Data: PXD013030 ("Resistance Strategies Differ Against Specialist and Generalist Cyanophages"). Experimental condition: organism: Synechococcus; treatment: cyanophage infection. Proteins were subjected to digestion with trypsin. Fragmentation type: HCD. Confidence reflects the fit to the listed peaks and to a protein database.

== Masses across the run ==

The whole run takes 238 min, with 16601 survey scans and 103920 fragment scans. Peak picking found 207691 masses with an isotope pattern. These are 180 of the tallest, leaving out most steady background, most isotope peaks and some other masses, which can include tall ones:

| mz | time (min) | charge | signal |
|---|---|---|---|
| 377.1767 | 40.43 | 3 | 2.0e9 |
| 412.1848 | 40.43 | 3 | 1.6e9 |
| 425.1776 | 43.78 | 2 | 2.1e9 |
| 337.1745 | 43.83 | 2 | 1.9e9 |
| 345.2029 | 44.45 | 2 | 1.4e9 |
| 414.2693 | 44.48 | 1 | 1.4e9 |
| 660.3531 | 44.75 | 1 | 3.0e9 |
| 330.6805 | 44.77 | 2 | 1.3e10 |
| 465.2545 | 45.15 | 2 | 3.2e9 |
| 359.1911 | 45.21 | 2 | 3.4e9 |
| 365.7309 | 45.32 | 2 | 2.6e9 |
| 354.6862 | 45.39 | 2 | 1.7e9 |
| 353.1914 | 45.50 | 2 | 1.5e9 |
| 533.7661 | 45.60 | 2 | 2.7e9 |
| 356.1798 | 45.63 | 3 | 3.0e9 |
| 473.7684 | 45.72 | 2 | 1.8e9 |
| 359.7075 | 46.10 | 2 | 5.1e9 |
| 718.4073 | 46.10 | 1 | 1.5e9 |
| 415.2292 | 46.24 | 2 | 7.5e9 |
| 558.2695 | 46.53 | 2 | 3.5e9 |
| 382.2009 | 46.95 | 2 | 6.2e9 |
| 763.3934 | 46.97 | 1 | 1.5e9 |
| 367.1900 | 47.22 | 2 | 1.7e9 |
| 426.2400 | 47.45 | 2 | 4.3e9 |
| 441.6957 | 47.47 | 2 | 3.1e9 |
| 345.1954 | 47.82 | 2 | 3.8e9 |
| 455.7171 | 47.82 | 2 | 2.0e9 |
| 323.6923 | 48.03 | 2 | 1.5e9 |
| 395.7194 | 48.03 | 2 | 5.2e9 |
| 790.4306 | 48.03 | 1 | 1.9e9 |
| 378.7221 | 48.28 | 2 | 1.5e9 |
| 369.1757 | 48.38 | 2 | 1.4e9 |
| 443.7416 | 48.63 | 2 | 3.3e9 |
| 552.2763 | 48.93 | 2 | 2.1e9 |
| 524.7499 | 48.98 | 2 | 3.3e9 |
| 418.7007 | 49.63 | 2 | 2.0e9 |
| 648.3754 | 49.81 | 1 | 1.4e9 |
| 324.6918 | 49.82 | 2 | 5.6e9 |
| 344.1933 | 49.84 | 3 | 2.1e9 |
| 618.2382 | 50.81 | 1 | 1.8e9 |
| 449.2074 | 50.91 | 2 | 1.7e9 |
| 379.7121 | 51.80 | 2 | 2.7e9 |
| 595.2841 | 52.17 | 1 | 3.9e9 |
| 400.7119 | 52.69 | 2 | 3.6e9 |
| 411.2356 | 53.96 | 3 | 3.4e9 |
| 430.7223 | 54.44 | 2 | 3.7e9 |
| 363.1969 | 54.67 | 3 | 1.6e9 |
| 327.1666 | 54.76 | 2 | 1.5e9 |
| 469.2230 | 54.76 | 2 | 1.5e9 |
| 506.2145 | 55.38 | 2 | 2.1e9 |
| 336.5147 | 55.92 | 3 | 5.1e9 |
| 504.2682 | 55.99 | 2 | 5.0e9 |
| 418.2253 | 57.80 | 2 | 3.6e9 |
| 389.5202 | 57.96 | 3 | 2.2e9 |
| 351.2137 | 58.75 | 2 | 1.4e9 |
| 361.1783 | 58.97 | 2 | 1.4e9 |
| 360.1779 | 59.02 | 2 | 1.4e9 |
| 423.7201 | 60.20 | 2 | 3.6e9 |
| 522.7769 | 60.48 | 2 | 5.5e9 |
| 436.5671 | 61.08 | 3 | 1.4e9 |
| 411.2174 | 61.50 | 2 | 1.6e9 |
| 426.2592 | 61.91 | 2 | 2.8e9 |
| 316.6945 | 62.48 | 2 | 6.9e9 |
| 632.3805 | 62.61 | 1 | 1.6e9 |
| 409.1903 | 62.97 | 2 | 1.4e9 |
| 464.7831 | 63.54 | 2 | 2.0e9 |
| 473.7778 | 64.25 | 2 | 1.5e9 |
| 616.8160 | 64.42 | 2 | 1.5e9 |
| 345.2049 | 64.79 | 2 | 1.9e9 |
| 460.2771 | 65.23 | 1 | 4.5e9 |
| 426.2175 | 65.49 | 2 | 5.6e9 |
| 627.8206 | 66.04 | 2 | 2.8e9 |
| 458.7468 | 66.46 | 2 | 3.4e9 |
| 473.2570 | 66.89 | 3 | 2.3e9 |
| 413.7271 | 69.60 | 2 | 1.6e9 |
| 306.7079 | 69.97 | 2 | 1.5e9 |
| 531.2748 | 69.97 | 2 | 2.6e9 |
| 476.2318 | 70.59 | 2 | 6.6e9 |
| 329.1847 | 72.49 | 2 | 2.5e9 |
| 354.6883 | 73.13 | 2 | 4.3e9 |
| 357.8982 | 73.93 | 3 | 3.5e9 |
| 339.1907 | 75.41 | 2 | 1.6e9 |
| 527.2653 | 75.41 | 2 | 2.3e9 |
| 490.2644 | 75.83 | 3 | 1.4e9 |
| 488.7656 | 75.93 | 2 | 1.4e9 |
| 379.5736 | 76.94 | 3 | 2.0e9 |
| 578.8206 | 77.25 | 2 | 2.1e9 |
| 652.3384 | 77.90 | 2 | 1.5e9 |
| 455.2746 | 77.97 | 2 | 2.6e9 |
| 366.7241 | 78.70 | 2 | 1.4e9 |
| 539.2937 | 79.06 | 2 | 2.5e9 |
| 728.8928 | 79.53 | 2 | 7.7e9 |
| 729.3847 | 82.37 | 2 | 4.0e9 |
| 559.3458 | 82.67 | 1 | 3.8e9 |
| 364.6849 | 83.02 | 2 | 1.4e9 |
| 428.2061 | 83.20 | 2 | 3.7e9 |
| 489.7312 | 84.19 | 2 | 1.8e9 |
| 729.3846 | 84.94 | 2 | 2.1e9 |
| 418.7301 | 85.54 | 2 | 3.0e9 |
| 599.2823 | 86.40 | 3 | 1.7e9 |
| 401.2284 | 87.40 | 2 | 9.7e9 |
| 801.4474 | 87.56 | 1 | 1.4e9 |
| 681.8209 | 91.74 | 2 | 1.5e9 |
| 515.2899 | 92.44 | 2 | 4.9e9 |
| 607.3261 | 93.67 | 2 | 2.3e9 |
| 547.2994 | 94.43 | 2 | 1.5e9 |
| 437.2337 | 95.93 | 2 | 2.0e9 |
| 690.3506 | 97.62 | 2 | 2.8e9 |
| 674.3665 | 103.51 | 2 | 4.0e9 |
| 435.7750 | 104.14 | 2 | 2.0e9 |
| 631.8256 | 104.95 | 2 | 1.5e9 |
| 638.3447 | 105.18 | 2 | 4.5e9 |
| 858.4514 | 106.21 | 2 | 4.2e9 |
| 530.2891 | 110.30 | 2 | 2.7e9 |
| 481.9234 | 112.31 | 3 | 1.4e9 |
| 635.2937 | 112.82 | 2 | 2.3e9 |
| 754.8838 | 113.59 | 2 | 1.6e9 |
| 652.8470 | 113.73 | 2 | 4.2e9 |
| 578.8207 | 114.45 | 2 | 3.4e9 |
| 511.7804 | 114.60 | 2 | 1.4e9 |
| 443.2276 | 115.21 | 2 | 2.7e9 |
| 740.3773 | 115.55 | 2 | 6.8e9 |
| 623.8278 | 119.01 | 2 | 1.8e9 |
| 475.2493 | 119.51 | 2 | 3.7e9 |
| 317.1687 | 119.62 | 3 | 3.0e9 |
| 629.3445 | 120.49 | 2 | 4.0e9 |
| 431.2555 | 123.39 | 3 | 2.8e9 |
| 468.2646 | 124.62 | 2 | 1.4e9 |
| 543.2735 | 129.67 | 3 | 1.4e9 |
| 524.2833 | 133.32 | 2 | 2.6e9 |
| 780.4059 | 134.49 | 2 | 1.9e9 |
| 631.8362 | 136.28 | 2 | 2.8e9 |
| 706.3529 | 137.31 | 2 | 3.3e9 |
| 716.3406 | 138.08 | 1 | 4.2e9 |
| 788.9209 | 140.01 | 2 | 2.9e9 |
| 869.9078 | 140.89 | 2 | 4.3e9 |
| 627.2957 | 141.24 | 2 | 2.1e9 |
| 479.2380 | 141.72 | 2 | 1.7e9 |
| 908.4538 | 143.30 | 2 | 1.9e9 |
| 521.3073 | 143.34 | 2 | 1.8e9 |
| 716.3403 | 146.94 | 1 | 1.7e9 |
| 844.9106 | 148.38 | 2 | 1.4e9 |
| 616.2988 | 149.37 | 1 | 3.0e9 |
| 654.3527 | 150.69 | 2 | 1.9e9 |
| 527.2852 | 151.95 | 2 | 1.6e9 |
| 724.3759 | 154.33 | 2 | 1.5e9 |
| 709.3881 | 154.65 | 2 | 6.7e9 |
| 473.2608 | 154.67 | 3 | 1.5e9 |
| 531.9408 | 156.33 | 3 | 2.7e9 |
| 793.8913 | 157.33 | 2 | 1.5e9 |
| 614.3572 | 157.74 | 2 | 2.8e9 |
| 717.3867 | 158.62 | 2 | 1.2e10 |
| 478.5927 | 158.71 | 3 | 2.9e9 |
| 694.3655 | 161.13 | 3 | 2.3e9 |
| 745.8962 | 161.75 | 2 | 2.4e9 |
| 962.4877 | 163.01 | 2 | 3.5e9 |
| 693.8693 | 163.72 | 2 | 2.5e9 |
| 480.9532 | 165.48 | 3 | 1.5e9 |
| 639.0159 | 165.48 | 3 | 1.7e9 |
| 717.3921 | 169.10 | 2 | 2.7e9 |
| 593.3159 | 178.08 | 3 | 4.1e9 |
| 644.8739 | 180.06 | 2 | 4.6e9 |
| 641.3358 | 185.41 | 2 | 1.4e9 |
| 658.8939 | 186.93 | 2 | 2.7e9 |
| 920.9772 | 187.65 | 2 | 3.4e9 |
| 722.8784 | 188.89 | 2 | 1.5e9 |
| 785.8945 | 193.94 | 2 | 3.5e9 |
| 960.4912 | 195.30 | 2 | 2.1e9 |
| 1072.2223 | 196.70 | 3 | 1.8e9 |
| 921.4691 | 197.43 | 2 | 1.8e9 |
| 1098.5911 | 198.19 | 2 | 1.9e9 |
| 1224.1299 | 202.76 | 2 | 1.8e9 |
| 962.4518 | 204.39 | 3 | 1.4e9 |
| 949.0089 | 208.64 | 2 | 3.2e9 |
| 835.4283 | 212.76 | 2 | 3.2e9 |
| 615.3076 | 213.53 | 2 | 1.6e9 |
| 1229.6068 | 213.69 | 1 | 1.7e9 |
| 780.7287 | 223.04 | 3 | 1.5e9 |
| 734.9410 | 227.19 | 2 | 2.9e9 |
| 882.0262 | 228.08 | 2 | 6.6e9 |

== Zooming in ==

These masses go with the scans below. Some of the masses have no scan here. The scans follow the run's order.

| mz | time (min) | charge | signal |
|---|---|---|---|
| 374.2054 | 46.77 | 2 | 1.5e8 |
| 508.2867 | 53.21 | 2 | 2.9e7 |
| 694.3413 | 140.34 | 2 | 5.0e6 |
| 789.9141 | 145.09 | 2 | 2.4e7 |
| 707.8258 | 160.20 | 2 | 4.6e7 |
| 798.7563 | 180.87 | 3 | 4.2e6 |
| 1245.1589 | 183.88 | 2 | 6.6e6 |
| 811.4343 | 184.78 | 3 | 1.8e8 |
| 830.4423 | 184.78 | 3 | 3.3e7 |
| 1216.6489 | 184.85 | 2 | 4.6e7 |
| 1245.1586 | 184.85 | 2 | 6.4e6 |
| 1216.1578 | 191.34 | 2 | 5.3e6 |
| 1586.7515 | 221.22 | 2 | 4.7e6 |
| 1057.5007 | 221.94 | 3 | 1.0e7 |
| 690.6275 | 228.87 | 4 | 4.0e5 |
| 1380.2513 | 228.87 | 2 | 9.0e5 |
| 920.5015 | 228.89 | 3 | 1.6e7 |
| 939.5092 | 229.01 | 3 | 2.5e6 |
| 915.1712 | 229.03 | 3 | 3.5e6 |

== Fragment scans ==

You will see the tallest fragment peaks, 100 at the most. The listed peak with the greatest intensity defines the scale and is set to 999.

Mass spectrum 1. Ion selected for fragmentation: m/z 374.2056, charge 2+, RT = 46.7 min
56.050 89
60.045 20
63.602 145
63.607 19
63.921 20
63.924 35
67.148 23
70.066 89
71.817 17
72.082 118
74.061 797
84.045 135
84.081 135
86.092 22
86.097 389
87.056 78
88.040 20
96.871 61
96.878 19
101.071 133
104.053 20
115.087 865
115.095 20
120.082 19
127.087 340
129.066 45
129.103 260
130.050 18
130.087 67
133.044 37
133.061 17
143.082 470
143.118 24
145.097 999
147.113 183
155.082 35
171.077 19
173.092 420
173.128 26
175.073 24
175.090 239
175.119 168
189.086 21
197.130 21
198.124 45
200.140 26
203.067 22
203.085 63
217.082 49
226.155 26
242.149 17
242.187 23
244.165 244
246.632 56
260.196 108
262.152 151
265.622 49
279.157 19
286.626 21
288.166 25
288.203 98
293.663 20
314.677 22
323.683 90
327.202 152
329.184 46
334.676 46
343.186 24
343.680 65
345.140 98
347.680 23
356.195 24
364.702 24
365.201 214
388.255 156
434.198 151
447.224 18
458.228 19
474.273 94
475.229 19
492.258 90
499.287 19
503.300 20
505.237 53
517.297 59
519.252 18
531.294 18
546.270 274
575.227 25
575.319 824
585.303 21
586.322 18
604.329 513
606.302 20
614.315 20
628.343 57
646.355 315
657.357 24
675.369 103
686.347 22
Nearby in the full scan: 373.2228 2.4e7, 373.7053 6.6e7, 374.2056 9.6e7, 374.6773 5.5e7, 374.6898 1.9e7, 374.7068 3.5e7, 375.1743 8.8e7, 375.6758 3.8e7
Fragment annotation: 147.11 y1; 260.20 y2; 388.26 y4; 517.30 y5; 604.33 y6; 675.37 y7; 143.08 b2; 129.10 y1-H2O; 130.09 y1-NH3; 242.19 y2-H2O; 499.29 y5-H2O; 586.32 y6-H2O; 293.66 y6-H2O 2+; 657.36 y7-H2O; 329.18 y7-H2O 2+; 115.09 a2; 364.70 precursor-H2O 2+; 242.15 internal-GAL; 345.14 internal-ASEG; 60.05 imm S; 84.05 imm E-H2O; 84.08 imm K-NH3; 86.10 imm L/I; 365.20 precursor-H2O 2+ isotope
Plausible peptides:
1. AASEGALK via the M+1 peak, 90%

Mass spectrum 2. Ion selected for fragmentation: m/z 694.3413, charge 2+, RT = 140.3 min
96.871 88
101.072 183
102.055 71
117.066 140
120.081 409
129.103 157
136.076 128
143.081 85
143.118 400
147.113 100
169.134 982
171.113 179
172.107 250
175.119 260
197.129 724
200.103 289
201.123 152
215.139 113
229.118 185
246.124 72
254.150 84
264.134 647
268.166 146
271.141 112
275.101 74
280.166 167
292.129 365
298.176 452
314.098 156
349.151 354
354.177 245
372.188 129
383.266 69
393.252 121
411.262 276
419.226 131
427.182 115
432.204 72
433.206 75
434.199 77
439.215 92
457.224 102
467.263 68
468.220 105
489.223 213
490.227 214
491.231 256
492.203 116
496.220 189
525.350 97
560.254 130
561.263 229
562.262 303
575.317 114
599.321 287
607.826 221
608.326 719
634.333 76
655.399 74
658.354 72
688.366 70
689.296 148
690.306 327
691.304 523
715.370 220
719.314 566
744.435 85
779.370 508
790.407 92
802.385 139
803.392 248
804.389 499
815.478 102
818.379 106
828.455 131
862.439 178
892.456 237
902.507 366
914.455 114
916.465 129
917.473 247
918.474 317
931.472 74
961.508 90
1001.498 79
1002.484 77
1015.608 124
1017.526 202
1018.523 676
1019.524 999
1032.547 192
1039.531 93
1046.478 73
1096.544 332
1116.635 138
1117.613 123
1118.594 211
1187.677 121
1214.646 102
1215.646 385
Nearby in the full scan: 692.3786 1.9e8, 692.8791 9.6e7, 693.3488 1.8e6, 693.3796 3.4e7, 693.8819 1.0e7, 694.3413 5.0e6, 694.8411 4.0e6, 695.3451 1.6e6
Fragment annotation: no assignments
Plausible peptides: none found

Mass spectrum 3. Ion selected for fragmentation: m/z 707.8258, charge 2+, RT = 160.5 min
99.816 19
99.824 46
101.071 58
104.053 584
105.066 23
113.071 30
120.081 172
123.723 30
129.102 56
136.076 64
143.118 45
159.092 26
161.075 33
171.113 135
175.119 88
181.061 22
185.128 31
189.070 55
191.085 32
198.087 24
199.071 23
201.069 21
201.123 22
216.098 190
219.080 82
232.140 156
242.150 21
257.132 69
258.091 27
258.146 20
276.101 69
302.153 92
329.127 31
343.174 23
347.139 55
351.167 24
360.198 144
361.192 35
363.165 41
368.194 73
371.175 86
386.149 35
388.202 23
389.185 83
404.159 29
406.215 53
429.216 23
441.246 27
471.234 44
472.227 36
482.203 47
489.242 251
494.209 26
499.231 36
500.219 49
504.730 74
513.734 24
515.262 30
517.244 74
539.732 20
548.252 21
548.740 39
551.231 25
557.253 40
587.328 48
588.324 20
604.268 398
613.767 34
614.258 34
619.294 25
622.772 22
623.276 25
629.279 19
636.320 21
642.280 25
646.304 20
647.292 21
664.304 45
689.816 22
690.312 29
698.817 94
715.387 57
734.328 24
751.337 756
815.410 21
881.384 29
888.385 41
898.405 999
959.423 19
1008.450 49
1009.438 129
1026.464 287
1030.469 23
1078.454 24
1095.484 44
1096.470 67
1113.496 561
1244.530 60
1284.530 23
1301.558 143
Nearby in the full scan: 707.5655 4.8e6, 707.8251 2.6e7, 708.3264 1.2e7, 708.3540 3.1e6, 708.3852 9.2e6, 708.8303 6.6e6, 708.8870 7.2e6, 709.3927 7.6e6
Fragment annotation: 175.12 y1; 232.14 y2; 360.20 y3; 489.24 y4; 604.27 y5; 751.34 y6; 898.41 y7; 1026.46 y8; 513.73 y8 2+; 1113.50 y9; 557.25 y9 2+; 1244.53 y10; 622.77 y10 2+; 1301.56 y11; 171.11 b2; 302.15 b3; 389.19 b4; 517.24 b5; 343.17 y3-NH3; 471.23 y4-H2O; 881.38 y7-NH3; 1008.45 y8-H2O; 1009.44 y8-NH3; 504.73 y8-H2O 2+; 1095.48 y9-H2O; 1096.47 y9-NH3; 548.25 y9-H2O 2+; 548.74 y9-NH3 2+; 613.77 y10-H2O 2+; 614.26 y10-NH3 2+; 1284.53 y11-NH3; 642.28 y11-H2O 2+; 371.18 b4-H2O; 499.23 b5-H2O; 500.22 b5-NH3; 646.30 b6-H2O; 647.29 b6-NH3; 143.12 a2; 361.19 a4; 698.82 precursor-H2O 2+; 161.08 internal-GM-CO; 189.07 internal-GM; 191.09 internal-MS-CO; 198.09 internal-SQ-H2O; 201.07 internal-MS-H2O; 216.10 internal-SQ; 219.08 internal-MS; 258.09 internal-GMS-H2O; 276.10 internal-GMS; 329.13 internal-MSQ-H2O; 347.14 internal-MSQ; 363.17 internal-SQF; 404.16 internal-GMSQ; 494.21 internal-MSQF; 101.07 imm Q; 104.05 imm M; 120.08 imm F; 623.28 y10 2+ isotope
Plausible peptides:
1. LGMSQFFDEQGR, 99%

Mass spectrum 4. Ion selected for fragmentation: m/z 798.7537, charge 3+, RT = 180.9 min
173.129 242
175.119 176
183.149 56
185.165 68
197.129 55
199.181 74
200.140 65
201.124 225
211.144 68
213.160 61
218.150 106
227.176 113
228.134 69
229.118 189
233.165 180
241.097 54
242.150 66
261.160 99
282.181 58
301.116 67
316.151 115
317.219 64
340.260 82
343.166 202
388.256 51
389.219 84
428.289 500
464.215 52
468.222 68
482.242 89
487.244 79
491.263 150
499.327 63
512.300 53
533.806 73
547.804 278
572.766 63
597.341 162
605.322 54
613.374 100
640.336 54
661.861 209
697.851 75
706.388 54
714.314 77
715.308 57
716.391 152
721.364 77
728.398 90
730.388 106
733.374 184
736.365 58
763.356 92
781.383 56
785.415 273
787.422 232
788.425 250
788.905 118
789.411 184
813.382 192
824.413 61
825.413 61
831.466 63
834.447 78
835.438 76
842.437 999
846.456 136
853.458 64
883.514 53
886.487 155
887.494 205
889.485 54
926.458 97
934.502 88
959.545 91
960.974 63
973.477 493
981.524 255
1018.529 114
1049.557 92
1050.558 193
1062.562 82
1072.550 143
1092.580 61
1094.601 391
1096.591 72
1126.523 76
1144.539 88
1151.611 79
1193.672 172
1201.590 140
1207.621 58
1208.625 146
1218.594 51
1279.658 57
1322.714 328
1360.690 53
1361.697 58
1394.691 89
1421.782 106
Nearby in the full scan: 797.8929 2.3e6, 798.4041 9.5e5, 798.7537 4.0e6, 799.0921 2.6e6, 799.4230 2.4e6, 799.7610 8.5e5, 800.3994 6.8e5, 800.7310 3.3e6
Fragment annotation: 218.15 y2; 428.29 y4; 499.33 y5; 613.37 y6; 728.40 y7; 785.42 y8; 842.44 y9; 973.48 y10; 487.24 y10 2+; 1072.55 y11; 1201.59 y12; 261.16 b2; 389.22 b3; 853.46 b7; 981.52 b8; 491.26 b8 2+; 1094.60 b9; 547.80 b9 2+; 1193.67 b10; 597.34 b10 2+; 1322.71 b11; 661.86 b11 2+; 1421.78 b12; 200.14 y2-H2O; 201.12 y2-NH3; 825.41 y9-NH3; 233.17 a2; 183.15 internal-PL-CO; 185.17 internal-LV-CO; 211.14 internal-PL; 213.16 internal-LV; 228.13 internal-QV; 229.12 internal-VE; 242.15 internal-IQ; 282.18 internal-APL; 301.12 internal-DNA
Plausible peptides:
1. FIQVVHEQLVEVMGGDNAPLAK, 99%

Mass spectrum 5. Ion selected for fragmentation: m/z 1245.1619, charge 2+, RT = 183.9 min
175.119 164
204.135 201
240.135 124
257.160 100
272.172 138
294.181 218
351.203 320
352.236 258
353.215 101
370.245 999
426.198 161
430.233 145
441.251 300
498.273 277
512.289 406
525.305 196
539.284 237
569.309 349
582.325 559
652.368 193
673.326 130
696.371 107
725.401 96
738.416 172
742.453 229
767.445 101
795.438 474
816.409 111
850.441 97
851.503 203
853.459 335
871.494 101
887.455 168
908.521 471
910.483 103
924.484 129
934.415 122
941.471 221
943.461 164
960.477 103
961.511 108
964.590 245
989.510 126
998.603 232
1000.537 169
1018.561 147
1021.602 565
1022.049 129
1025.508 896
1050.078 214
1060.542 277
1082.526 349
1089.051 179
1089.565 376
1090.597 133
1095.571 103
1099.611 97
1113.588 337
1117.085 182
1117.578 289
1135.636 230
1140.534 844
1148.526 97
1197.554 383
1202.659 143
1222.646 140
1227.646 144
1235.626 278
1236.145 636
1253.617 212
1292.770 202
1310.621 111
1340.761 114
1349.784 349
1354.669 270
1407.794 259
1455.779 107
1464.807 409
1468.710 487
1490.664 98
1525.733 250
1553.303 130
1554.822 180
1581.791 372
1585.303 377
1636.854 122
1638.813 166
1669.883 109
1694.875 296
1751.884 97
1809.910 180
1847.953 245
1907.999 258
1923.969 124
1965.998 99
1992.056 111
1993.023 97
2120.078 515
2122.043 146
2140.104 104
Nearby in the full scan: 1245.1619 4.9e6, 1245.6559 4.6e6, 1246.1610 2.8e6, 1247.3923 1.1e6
Fragment annotation: no assignments
Plausible peptides: no confident match

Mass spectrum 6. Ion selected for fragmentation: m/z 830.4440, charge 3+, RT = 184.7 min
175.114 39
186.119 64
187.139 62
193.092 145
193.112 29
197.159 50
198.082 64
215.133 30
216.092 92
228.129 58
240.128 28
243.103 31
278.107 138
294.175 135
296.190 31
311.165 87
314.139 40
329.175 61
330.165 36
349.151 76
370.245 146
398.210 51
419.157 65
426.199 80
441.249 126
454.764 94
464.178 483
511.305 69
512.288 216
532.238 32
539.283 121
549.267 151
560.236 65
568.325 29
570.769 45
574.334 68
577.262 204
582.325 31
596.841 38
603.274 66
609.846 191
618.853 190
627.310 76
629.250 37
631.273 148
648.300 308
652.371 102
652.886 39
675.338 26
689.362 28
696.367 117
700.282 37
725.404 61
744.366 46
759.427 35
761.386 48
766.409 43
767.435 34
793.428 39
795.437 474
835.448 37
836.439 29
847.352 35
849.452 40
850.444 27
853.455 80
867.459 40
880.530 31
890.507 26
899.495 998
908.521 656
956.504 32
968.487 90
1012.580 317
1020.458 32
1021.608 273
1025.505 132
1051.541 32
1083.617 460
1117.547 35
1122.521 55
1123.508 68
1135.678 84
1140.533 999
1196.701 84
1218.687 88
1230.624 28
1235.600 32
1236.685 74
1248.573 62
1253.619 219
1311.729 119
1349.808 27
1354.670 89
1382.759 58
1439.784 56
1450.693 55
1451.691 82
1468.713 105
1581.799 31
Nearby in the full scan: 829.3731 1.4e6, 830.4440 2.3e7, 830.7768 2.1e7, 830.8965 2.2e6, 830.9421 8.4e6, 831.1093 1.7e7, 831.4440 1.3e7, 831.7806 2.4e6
Fragment annotation: no assignments
Plausible peptides: no confident match

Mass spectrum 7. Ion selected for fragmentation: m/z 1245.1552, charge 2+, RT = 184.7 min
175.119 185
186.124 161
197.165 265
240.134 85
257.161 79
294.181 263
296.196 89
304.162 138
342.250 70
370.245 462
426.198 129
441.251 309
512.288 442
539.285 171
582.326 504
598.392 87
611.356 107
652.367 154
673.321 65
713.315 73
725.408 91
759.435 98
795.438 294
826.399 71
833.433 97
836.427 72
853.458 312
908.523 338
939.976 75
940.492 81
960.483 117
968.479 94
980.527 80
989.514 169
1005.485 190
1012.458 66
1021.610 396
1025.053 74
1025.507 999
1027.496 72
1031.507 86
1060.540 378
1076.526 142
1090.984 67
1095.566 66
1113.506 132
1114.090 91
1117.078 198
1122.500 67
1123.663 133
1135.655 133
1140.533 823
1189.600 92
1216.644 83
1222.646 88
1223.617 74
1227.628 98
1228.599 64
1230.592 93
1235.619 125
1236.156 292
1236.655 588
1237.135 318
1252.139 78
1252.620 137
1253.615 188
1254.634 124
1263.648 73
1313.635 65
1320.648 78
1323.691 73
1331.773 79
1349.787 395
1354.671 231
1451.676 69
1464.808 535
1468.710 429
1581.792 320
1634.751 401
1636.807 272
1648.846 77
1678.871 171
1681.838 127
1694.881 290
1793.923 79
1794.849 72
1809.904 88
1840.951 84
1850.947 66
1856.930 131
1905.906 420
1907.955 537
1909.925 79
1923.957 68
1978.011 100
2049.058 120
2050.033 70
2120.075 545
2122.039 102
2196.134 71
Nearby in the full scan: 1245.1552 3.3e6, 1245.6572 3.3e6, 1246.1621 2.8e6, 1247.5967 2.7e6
Fragment annotation: no assignments
Plausible peptides: unknown

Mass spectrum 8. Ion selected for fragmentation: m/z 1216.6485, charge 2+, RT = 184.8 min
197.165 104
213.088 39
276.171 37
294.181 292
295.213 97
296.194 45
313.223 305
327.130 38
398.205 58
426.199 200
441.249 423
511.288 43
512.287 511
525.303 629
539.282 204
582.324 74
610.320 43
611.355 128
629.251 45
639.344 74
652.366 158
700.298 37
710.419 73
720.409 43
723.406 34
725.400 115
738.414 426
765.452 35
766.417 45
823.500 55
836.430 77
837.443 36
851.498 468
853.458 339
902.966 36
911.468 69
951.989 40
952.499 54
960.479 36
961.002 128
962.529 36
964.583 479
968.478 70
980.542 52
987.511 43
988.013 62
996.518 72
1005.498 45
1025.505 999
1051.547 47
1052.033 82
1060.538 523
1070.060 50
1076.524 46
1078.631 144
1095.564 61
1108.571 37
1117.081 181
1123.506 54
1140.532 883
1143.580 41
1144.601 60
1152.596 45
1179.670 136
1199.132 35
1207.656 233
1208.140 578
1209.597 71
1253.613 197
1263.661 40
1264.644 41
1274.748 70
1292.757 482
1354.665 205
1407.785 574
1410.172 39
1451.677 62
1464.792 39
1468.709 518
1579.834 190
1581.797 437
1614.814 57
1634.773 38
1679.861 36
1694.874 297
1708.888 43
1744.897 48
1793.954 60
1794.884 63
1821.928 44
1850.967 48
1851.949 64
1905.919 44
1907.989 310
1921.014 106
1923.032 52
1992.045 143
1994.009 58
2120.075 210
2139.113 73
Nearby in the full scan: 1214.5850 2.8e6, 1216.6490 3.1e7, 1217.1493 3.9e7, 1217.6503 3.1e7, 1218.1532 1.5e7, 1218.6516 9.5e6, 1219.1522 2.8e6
Fragment annotation: 294.18 y2; 441.25 y3; 512.29 y4; 611.36 y5; 725.40 y6; 853.46 y7; 968.48 y8; 1025.51 y9; 1140.53 y10; 1253.61 y11; 1354.67 y12; 1468.71 y13; 1581.80 y14; 1694.87 y15; 1793.95 y16; 1850.97 y17; 1907.99 y18; 2120.08 y20; 1060.54 y20 2+; 1117.08 y21 2+; 1152.60 y22 2+; 313.22 b3; 525.30 b5; 582.32 b6; 639.34 b7; 738.41 b8; 851.50 b9; 964.58 b10; 1078.63 b11; 1179.67 b12; 1292.76 b13; 1407.79 b14; 1464.79 b15; 1579.83 b16; 1821.93 b18; 911.47 b18 2+; 1921.01 b19; 961.00 b19 2+; 1992.05 b20; 996.52 b20 2+; 2139.11 b21; 1070.06 b21 2+; 1143.58 b22 2+; 276.17 y2-H2O; 836.43 y7-NH3; 1123.51 y10-NH3; 1451.68 y13-NH3; 1052.03 y20-NH3 2+; 1108.57 y21-NH3 2+; 295.21 b3-H2O; 296.19 b3-NH3; 720.41 b8-H2O; 1274.75 b13-H2O; 902.97 b18-NH3 2+; 952.50 b19-NH3 2+; 987.51 b20-H2O 2+; 988.01 b20-NH3 2+; 710.42 a8; 823.50 a9; 1208.14 precursor-NH3 2+; 213.09 internal-PD; 327.13 internal-PDGG; 426.20 internal-PDGGV; 539.28 internal-PDGGVI
Plausible peptides:
1. KALPDGGVIINTLN[+0.9840]GDQNVAFFK, 99%

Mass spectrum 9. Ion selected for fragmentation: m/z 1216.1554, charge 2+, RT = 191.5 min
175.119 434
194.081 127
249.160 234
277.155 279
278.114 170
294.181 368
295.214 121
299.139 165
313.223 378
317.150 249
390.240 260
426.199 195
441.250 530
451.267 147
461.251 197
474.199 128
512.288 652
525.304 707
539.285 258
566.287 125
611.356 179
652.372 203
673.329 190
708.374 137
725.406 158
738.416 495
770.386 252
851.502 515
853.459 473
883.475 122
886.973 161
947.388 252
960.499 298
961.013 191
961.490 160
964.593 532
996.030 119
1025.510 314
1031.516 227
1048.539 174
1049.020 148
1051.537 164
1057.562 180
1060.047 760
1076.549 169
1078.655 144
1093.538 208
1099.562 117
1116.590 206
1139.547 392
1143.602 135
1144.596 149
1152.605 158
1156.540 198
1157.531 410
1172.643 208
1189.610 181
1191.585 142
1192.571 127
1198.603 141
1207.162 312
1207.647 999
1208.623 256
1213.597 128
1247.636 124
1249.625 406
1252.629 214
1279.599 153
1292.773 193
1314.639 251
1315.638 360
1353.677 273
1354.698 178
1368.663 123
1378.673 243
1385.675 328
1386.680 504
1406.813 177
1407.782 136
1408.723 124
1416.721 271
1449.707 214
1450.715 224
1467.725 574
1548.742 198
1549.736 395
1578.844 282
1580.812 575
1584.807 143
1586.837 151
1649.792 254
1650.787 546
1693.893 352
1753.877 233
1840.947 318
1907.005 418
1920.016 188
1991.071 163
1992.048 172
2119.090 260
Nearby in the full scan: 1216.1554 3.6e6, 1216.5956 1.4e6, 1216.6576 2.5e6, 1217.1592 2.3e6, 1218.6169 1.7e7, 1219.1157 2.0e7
Against scan 8, the neutral mass is about 0.99 Da lighter. Recurring here: that scan's b13, y2, y3, y4, y5, y6, y7 and y9. Moved by the same mass, divided by the ion's charge: that scan's b14 to 1406.81, b16 to 1578.84, b19 to 1920.02, b20 to 1991.07, b20 2+ to 996.03.
Fragment annotation: 294.18 y2; 441.25 y3; 512.29 y4; 611.36 y5; 725.41 y6; 853.46 y7; 1025.51 y9; 1139.55 y10; 1252.63 y11; 1353.68 y12; 1467.73 y13; 1580.81 y14; 1693.89 y15; 1907.01 y18; 2119.09 y20; 1060.05 y20 2+; 1116.59 y21 2+; 313.22 b3; 525.30 b5; 738.42 b8; 851.50 b9; 964.59 b10; 1292.77 b13; 1406.81 b14; 1578.84 b16; 1920.02 b19; 1991.07 b20; 996.03 b20 2+; 277.16 y2-NH3; 708.37 y6-NH3; 1449.71 y13-H2O; 1450.72 y13-NH3; 1051.54 y20-NH3 2+; 1143.60 y22-NH3 2+; 295.21 b3-H2O; 1207.16 precursor-H2O 2+; 1207.65 precursor-NH3 2+; 426.20 internal-PDGGV; 539.29 internal-PDGGVI
Plausible peptides:
1. KALPDGGVIINTLNGDQNVAFFK, 99%

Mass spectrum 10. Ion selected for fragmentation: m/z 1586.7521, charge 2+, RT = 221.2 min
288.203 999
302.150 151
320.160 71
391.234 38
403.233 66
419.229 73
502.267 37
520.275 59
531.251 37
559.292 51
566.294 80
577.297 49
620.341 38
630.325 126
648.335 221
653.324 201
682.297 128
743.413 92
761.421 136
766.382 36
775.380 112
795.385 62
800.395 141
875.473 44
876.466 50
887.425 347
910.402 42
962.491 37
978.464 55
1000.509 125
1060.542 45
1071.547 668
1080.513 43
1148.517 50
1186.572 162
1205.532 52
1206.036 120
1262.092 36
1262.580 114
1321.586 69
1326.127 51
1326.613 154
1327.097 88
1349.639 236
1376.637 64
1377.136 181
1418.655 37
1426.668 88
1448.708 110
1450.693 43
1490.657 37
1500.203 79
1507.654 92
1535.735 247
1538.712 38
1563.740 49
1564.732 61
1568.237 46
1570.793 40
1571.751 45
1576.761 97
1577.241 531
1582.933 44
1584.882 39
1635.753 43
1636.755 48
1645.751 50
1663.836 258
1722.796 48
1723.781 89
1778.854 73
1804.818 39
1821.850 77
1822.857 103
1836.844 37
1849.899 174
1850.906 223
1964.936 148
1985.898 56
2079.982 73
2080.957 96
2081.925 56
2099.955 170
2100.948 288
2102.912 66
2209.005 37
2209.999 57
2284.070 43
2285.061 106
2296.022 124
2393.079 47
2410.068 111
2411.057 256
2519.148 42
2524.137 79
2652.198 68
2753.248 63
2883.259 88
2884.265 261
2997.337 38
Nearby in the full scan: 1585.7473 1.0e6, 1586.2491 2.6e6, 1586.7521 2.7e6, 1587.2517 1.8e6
Fragment annotation: 288.20 y2; 403.23 y3; 566.29 y4; 653.32 y5; 800.40 y6; 887.43 y7; 1000.51 y8; 1071.55 y9; 1186.57 y10; 1349.64 y11; 1448.71 y12; 1535.74 y13; 1663.84 y14; 1778.85 y15; 1849.90 y16; 1964.94 y17; 2209.01 y19; 2296.02 y20; 1148.52 y20 2+; 2410.07 y21; 1205.53 y21 2+; 1262.09 y22 2+; 1376.64 y25 2+; 320.16 b3; 419.23 b4; 520.28 b5; 577.30 b6; 648.34 b7; 761.42 b8; 962.49 b10; 1321.59 b13; 1507.65 b15; 1635.75 b16; 1722.80 b17; 1821.85 b18; 2099.96 b20; 2284.07 b22; 2883.26 b27; 302.15 b3-H2O; 502.27 b5-H2O; 559.29 b6-H2O; 630.33 b7-H2O; 743.41 b8-H2O; 1804.82 b18-NH3; 2081.93 b20-H2O; 391.23 a4; 620.34 a7; 1577.24 precursor-NH3 2+; 1206.04 y21 2+ isotope; 1377.14 y25 2+ isotope; 1636.76 b16 isotope; 1822.86 b18 isotope; 1850.91 y16 isotope; 2100.95 b20 isotope; 2210.00 y19 isotope; 2285.06 b22 isotope; 2411.06 y21 isotope; 2884.27 b27 isotope
Plausible peptides:
1. ATFVTGAINSEDDADKSVYDALSFSYDLR via the M+2 peak, 95%
2. ATFVTGAIN[+0.9840]SEDDADKSVYDALSFSYDLR via the M+1 peak, 5%
The extra dalton could be deamidation or an isotope peak.

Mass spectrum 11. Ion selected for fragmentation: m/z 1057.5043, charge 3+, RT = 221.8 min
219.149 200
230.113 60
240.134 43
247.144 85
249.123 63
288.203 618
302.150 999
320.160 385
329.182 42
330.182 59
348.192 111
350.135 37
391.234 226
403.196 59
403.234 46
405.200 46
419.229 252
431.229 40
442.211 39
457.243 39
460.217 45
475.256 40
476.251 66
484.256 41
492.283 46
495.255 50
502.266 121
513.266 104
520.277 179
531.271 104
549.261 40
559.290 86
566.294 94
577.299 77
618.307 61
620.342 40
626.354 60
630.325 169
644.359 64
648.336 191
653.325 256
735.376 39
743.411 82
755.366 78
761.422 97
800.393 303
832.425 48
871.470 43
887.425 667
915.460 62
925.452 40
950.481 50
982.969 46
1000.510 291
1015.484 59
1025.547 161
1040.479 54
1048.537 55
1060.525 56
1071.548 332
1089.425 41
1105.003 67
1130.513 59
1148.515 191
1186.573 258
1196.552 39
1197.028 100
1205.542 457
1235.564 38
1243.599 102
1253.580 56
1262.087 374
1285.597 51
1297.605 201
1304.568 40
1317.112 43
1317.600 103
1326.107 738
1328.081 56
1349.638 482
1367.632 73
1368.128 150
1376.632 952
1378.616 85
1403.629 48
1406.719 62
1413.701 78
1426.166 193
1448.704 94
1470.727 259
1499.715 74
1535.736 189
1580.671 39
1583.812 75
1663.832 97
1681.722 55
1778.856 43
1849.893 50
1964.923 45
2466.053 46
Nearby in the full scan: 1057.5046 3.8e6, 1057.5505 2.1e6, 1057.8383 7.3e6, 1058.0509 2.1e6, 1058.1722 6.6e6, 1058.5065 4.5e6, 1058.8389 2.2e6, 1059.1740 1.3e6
Fragment annotation: 288.20 y2; 403.23 y3; 566.29 y4; 653.33 y5; 800.39 y6; 887.43 y7; 1000.51 y8; 1071.55 y9; 1186.57 y10; 1349.64 y11; 1448.70 y12; 1535.74 y13; 1663.83 y14; 832.43 y14 2+; 1778.86 y15; 1849.89 y16; 925.45 y16 2+; 1964.92 y17; 982.97 y17 2+; 1040.48 y18 2+; 1105.00 y19 2+; 1148.52 y20 2+; 1205.54 y21 2+; 1262.09 y22 2+; 1297.61 y23 2+; 1326.11 y24 2+; 1376.63 y25 2+; 1426.17 y26 2+; 320.16 b3; 419.23 b4; 520.28 b5; 577.30 b6; 648.34 b7; 761.42 b8; 549.26 y4-NH3; 1197.03 y21-NH3 2+; 1317.11 y24-H2O 2+; 1317.60 y24-NH3 2+; 1367.63 y25-H2O 2+; 1368.13 y25-NH3 2+; 302.15 b3-H2O; 502.27 b5-H2O; 559.29 b6-H2O; 630.33 b7-H2O; 743.41 b8-H2O; 1304.57 b13-NH3; 391.23 a4; 492.28 a5; 620.34 a7; 219.15 internal-FV-CO; 230.11 internal-TGA; 247.14 internal-FV; 249.12 internal-TF; 329.18 internal-VTGA; 330.18 internal-TFV-H2O; 348.19 internal-TFV; 350.14 internal-YDA
Plausible peptides:
1. ATFVTGAINSEDDADKSVYDALSFSYDLR, 99%

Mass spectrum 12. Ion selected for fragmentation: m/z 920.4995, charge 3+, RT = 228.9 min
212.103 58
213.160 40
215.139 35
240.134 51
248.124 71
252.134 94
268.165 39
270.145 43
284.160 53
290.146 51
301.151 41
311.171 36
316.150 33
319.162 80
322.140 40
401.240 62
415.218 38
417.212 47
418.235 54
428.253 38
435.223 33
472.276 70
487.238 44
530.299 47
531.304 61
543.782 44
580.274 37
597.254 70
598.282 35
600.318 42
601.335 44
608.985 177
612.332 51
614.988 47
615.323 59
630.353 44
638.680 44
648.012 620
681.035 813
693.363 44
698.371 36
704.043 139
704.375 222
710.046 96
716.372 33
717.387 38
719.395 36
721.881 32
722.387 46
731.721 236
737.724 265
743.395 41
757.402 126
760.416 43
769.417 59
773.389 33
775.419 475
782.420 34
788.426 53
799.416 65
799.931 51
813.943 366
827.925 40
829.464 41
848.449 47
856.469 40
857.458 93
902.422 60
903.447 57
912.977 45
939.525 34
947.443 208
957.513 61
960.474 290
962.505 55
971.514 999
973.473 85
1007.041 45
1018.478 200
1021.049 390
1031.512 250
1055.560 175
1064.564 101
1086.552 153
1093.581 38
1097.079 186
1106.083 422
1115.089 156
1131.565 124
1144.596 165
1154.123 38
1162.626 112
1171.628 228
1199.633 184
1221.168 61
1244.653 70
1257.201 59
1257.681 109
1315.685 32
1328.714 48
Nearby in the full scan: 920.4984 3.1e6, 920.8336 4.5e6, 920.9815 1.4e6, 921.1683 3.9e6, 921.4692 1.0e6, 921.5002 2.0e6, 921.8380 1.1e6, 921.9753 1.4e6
Fragment annotation: 248.12 y3; 319.16 y4; 418.24 y5; 719.40 y8; 773.39 b7; 902.42 b8; 973.47 b9; 487.24 b9 2+; 1086.55 b10; 543.78 b10 2+; 1199.63 b11; 600.32 b11 2+; 721.88 b13 2+; 757.40 b14 2+; 813.94 b15 2+; 857.46 b16 2+; 971.51 b18 2+; 1021.05 b19 2+; 1064.56 b20 2+; 1115.09 b21 2+; 1171.63 b22 2+; 1221.17 b23 2+; 301.15 y4-H2O; 848.45 b16-H2O 2+; 912.98 b17-H2O 2+; 962.51 b18-H2O 2+; 1055.56 b20-H2O 2+; 1106.08 b21-H2O 2+; 1162.63 b22-H2O 2+; 316.15 internal-SEV; 401.24 internal-VSTL; 415.22 internal-SEVV; 428.25 internal-LKDA; 722.39 b13 2+ isotope
Plausible peptides:
1. KLM[+15.9949]SPEAEAILKDAISEVVSTLVASAA, 99%
Likely co-fragmented peptide: YVSYALLAGDASVLQDR (2+, m/z 920.98): 290.15 y2; 630.35 y5; 717.39 y6; 788.43 y7; 960.47 y9; 1031.51 y10; 1144.60 y11; 1257.68 y12; 1328.71 y13

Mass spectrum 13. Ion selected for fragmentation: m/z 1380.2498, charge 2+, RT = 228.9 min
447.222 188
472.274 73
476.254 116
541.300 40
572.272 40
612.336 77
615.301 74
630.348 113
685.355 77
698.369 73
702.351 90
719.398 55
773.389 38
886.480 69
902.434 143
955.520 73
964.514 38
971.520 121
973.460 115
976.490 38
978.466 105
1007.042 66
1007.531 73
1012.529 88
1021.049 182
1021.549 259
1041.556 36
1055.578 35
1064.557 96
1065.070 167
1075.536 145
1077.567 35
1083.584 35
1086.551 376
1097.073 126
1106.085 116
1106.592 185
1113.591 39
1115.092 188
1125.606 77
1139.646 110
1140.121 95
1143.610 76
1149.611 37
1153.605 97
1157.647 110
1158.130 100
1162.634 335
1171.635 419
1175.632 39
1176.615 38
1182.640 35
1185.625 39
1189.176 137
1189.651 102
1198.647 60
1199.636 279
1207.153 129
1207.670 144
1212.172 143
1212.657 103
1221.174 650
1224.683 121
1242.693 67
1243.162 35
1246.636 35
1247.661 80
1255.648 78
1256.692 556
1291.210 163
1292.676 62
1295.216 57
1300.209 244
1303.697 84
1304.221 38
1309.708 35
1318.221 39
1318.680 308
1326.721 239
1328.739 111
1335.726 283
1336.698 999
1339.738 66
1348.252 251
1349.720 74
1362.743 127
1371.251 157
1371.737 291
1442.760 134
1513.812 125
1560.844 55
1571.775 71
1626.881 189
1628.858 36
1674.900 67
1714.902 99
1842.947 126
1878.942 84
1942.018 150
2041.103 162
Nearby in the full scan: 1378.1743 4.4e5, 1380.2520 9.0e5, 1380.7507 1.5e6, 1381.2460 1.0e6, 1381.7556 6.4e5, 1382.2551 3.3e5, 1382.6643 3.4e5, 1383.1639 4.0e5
Same neutral mass as scan 12, in a different charge state and at about the same time. Recurring here: scan 12's b11, b18 2+, b19 2+, b20 2+, b21 2+, b22 2+, b23 2+ and y8.
Fragment annotation: 719.40 y8; 1560.84 y16; 476.25 b4; 702.35 b6; 773.39 b7; 902.43 b8; 973.46 b9; 1086.55 b10; 1199.64 b11; 1442.76 b13; 1513.81 b14; 1626.88 b15; 1842.95 b17; 1942.02 b18; 971.52 b18 2+; 2041.10 b19; 1021.05 b19 2+; 1064.56 b20 2+; 1115.09 b21 2+; 1171.64 b22 2+; 1221.17 b23 2+; 1256.69 b24 2+; 1300.21 b25 2+; 1335.73 b26 2+; 1309.71 b12-H2O; 1012.53 b19-NH3 2+; 1055.58 b20-H2O 2+; 1106.09 b21-H2O 2+; 1106.59 b21-NH3 2+; 1162.63 b22-H2O 2+; 1212.17 b23-H2O 2+; 1212.66 b23-NH3 2+; 1247.66 b24-H2O 2+; 1291.21 b25-H2O 2+; 1326.72 b26-H2O 2+; 1348.25 precursor-CH4SO 2+; 1371.25 precursor-H2O 2+; 1371.74 precursor-NH3 2+; 1021.55 b19 2+ isotope
Plausible peptides:
1. KLM[+15.9949]SPEAEAILKDAISEVVSTLVASAA, 99%

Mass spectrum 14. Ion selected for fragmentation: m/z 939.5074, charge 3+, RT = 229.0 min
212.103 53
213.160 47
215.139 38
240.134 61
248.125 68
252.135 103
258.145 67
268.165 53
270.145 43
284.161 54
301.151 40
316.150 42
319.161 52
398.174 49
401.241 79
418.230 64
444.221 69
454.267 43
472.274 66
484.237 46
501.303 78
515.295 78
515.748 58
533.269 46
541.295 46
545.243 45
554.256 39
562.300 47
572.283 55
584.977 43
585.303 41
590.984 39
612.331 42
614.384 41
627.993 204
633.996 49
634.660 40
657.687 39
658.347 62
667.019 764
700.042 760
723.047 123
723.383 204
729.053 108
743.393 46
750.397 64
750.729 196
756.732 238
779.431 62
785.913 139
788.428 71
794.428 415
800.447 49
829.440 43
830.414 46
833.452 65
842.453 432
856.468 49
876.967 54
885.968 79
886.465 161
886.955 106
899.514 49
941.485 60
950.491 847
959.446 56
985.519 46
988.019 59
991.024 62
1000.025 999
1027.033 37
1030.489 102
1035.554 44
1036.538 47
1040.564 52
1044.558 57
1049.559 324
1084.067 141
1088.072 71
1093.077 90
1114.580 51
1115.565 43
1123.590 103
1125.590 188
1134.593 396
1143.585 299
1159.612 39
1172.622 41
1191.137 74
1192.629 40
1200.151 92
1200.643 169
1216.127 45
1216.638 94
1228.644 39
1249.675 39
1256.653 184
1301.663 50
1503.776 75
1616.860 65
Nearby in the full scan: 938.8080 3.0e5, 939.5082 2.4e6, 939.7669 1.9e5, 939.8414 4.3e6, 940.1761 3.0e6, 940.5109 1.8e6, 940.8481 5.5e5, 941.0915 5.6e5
Fragment annotation: 248.13 y3; 319.16 y4; 418.23 y5; 533.27 b4; 830.41 b7; 959.45 b8; 1030.49 b9; 515.75 b9 2+; 1143.59 b10; 572.28 b10 2+; 1256.65 b11; 750.40 b13 2+; 785.91 b14 2+; 842.45 b15 2+; 885.97 b16 2+; 950.49 b17 2+; 1000.03 b18 2+; 1049.56 b19 2+; 1093.08 b20 2+; 1200.15 b22 2+; 1249.68 b23 2+; 301.15 y4-H2O; 800.45 y9-H2O; 899.51 y10-H2O; 833.45 b15-H2O 2+; 876.97 b16-H2O 2+; 941.49 b17-H2O 2+; 991.02 b18-H2O 2+; 1040.56 b19-H2O 2+; 1084.07 b20-H2O 2+; 1134.59 b21-H2O 2+; 1191.14 b22-H2O 2+; 213.16 internal-LV; 215.14 internal-TL; 240.13 internal-VAS-H2O; 258.15 internal-VAS; 316.15 internal-SEV; 401.24 internal-VSTL; 886.47 b16 2+ isotope; 1200.64 b22 2+ isotope
Plausible peptides:
1. [+57.0215]-KLM[+15.9949]SPEAEAILKDAISEVVSTLVASAA, 40%
2. K[+57.0215]LM[+15.9949]SPEAEAILKDAISEVVSTLVASAA, 25%
Positional isomers that this scan does not fully resolve.

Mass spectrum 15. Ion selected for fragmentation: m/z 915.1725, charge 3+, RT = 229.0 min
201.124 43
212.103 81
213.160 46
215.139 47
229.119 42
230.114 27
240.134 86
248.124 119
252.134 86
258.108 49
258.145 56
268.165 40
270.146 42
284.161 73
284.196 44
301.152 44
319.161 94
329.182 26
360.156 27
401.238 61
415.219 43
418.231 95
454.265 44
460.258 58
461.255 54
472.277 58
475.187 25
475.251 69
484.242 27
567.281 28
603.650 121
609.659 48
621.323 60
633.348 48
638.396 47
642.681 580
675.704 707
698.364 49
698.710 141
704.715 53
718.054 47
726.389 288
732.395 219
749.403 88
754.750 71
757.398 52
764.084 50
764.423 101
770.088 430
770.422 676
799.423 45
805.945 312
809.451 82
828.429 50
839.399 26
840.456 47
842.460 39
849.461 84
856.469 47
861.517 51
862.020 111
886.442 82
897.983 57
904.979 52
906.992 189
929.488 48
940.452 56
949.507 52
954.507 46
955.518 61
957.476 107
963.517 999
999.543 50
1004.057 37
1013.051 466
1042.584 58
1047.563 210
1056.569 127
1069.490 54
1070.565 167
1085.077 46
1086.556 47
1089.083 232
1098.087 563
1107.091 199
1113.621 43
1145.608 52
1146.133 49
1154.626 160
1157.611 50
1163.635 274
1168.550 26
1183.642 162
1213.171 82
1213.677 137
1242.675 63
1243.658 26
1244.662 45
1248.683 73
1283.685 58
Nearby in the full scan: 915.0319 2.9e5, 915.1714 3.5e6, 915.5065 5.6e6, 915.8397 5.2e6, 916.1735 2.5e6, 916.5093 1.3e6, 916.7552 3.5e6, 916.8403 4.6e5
Relative to scan 12, this peptide measures about 15.98 Da lighter. The peaks in common include scan 12's y3, y4 and y5. Moved by the same mass: scan 12's b7 to 757.40, b8 to 886.44, b9 to 957.48, b10 to 1070.57, b11 to 1183.64.
Fragment annotation: 248.12 y3; 319.16 y4; 418.23 y5; 460.26 b4; 757.40 b7; 886.44 b8; 957.48 b9; 1070.57 b10; 1183.64 b11; 749.40 b14 2+; 805.95 b15 2+; 849.46 b16 2+; 963.52 b18 2+; 1013.05 b19 2+; 1056.57 b20 2+; 1107.09 b21 2+; 1163.64 b22 2+; 1213.17 b23 2+; 1248.68 b24 2+; 230.11 y3-H2O; 301.15 y4-H2O; 1085.08 y22-H2O 2+; 940.45 b9-NH3; 840.46 b16-H2O 2+; 904.98 b17-H2O 2+; 954.51 b18-H2O 2+; 1047.56 b20-H2O 2+; 1098.09 b21-H2O 2+; 1154.63 b22-H2O 2+; 1283.69 b25-NH3 2+; 201.12 internal-IS; 213.16 internal-LV; 215.14 internal-TL; 229.12 internal-EV; 240.13 internal-VAS-H2O; 258.15 internal-VAS; 284.20 internal-LVA; 329.18 internal-VASA; 401.24 internal-VSTL; 415.22 internal-SEVV; 1213.68 b23 2+ isotope
Plausible peptides:
1. KLMSPEAEAILKDAISEVVSTLVASAA, 90%

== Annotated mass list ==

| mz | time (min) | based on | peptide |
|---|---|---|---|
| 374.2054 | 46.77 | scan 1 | AASEGALK via the M+1 peak |
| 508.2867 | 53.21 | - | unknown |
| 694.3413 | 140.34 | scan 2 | unknown |
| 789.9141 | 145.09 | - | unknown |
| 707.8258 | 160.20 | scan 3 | LGMSQFFDEQGR |
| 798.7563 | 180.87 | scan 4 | FIQVVHEQLVEVMGGDNAPLAK |
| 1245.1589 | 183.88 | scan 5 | unknown |
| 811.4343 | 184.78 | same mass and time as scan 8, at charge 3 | KALPDGGVIINTLN[+0.9840]GDQNVAFFK |
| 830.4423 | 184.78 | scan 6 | unknown |
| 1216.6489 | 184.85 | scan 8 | KALPDGGVIINTLN[+0.9840]GDQNVAFFK |
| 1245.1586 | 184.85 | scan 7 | unknown |
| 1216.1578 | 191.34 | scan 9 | KALPDGGVIINTLNGDQNVAFFK |
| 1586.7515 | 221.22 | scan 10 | ATFVTGAINSEDDADKSVYDALSFSYDLR via the M+2 peak |
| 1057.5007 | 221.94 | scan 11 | ATFVTGAINSEDDADKSVYDALSFSYDLR |
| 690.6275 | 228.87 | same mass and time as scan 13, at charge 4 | KLM[+15.9949]SPEAEAILKDAISEVVSTLVASAA |
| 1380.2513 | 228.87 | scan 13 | KLM[+15.9949]SPEAEAILKDAISEVVSTLVASAA |
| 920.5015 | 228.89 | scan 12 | KLM[+15.9949]SPEAEAILKDAISEVVSTLVASAA |
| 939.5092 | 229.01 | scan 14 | [+57.0215]-KLM[+15.9949]SPEAEAILKDAISEVVSTLVASAA (only a guess) |
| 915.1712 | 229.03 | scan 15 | KLMSPEAEAILKDAISEVVSTLVASAA |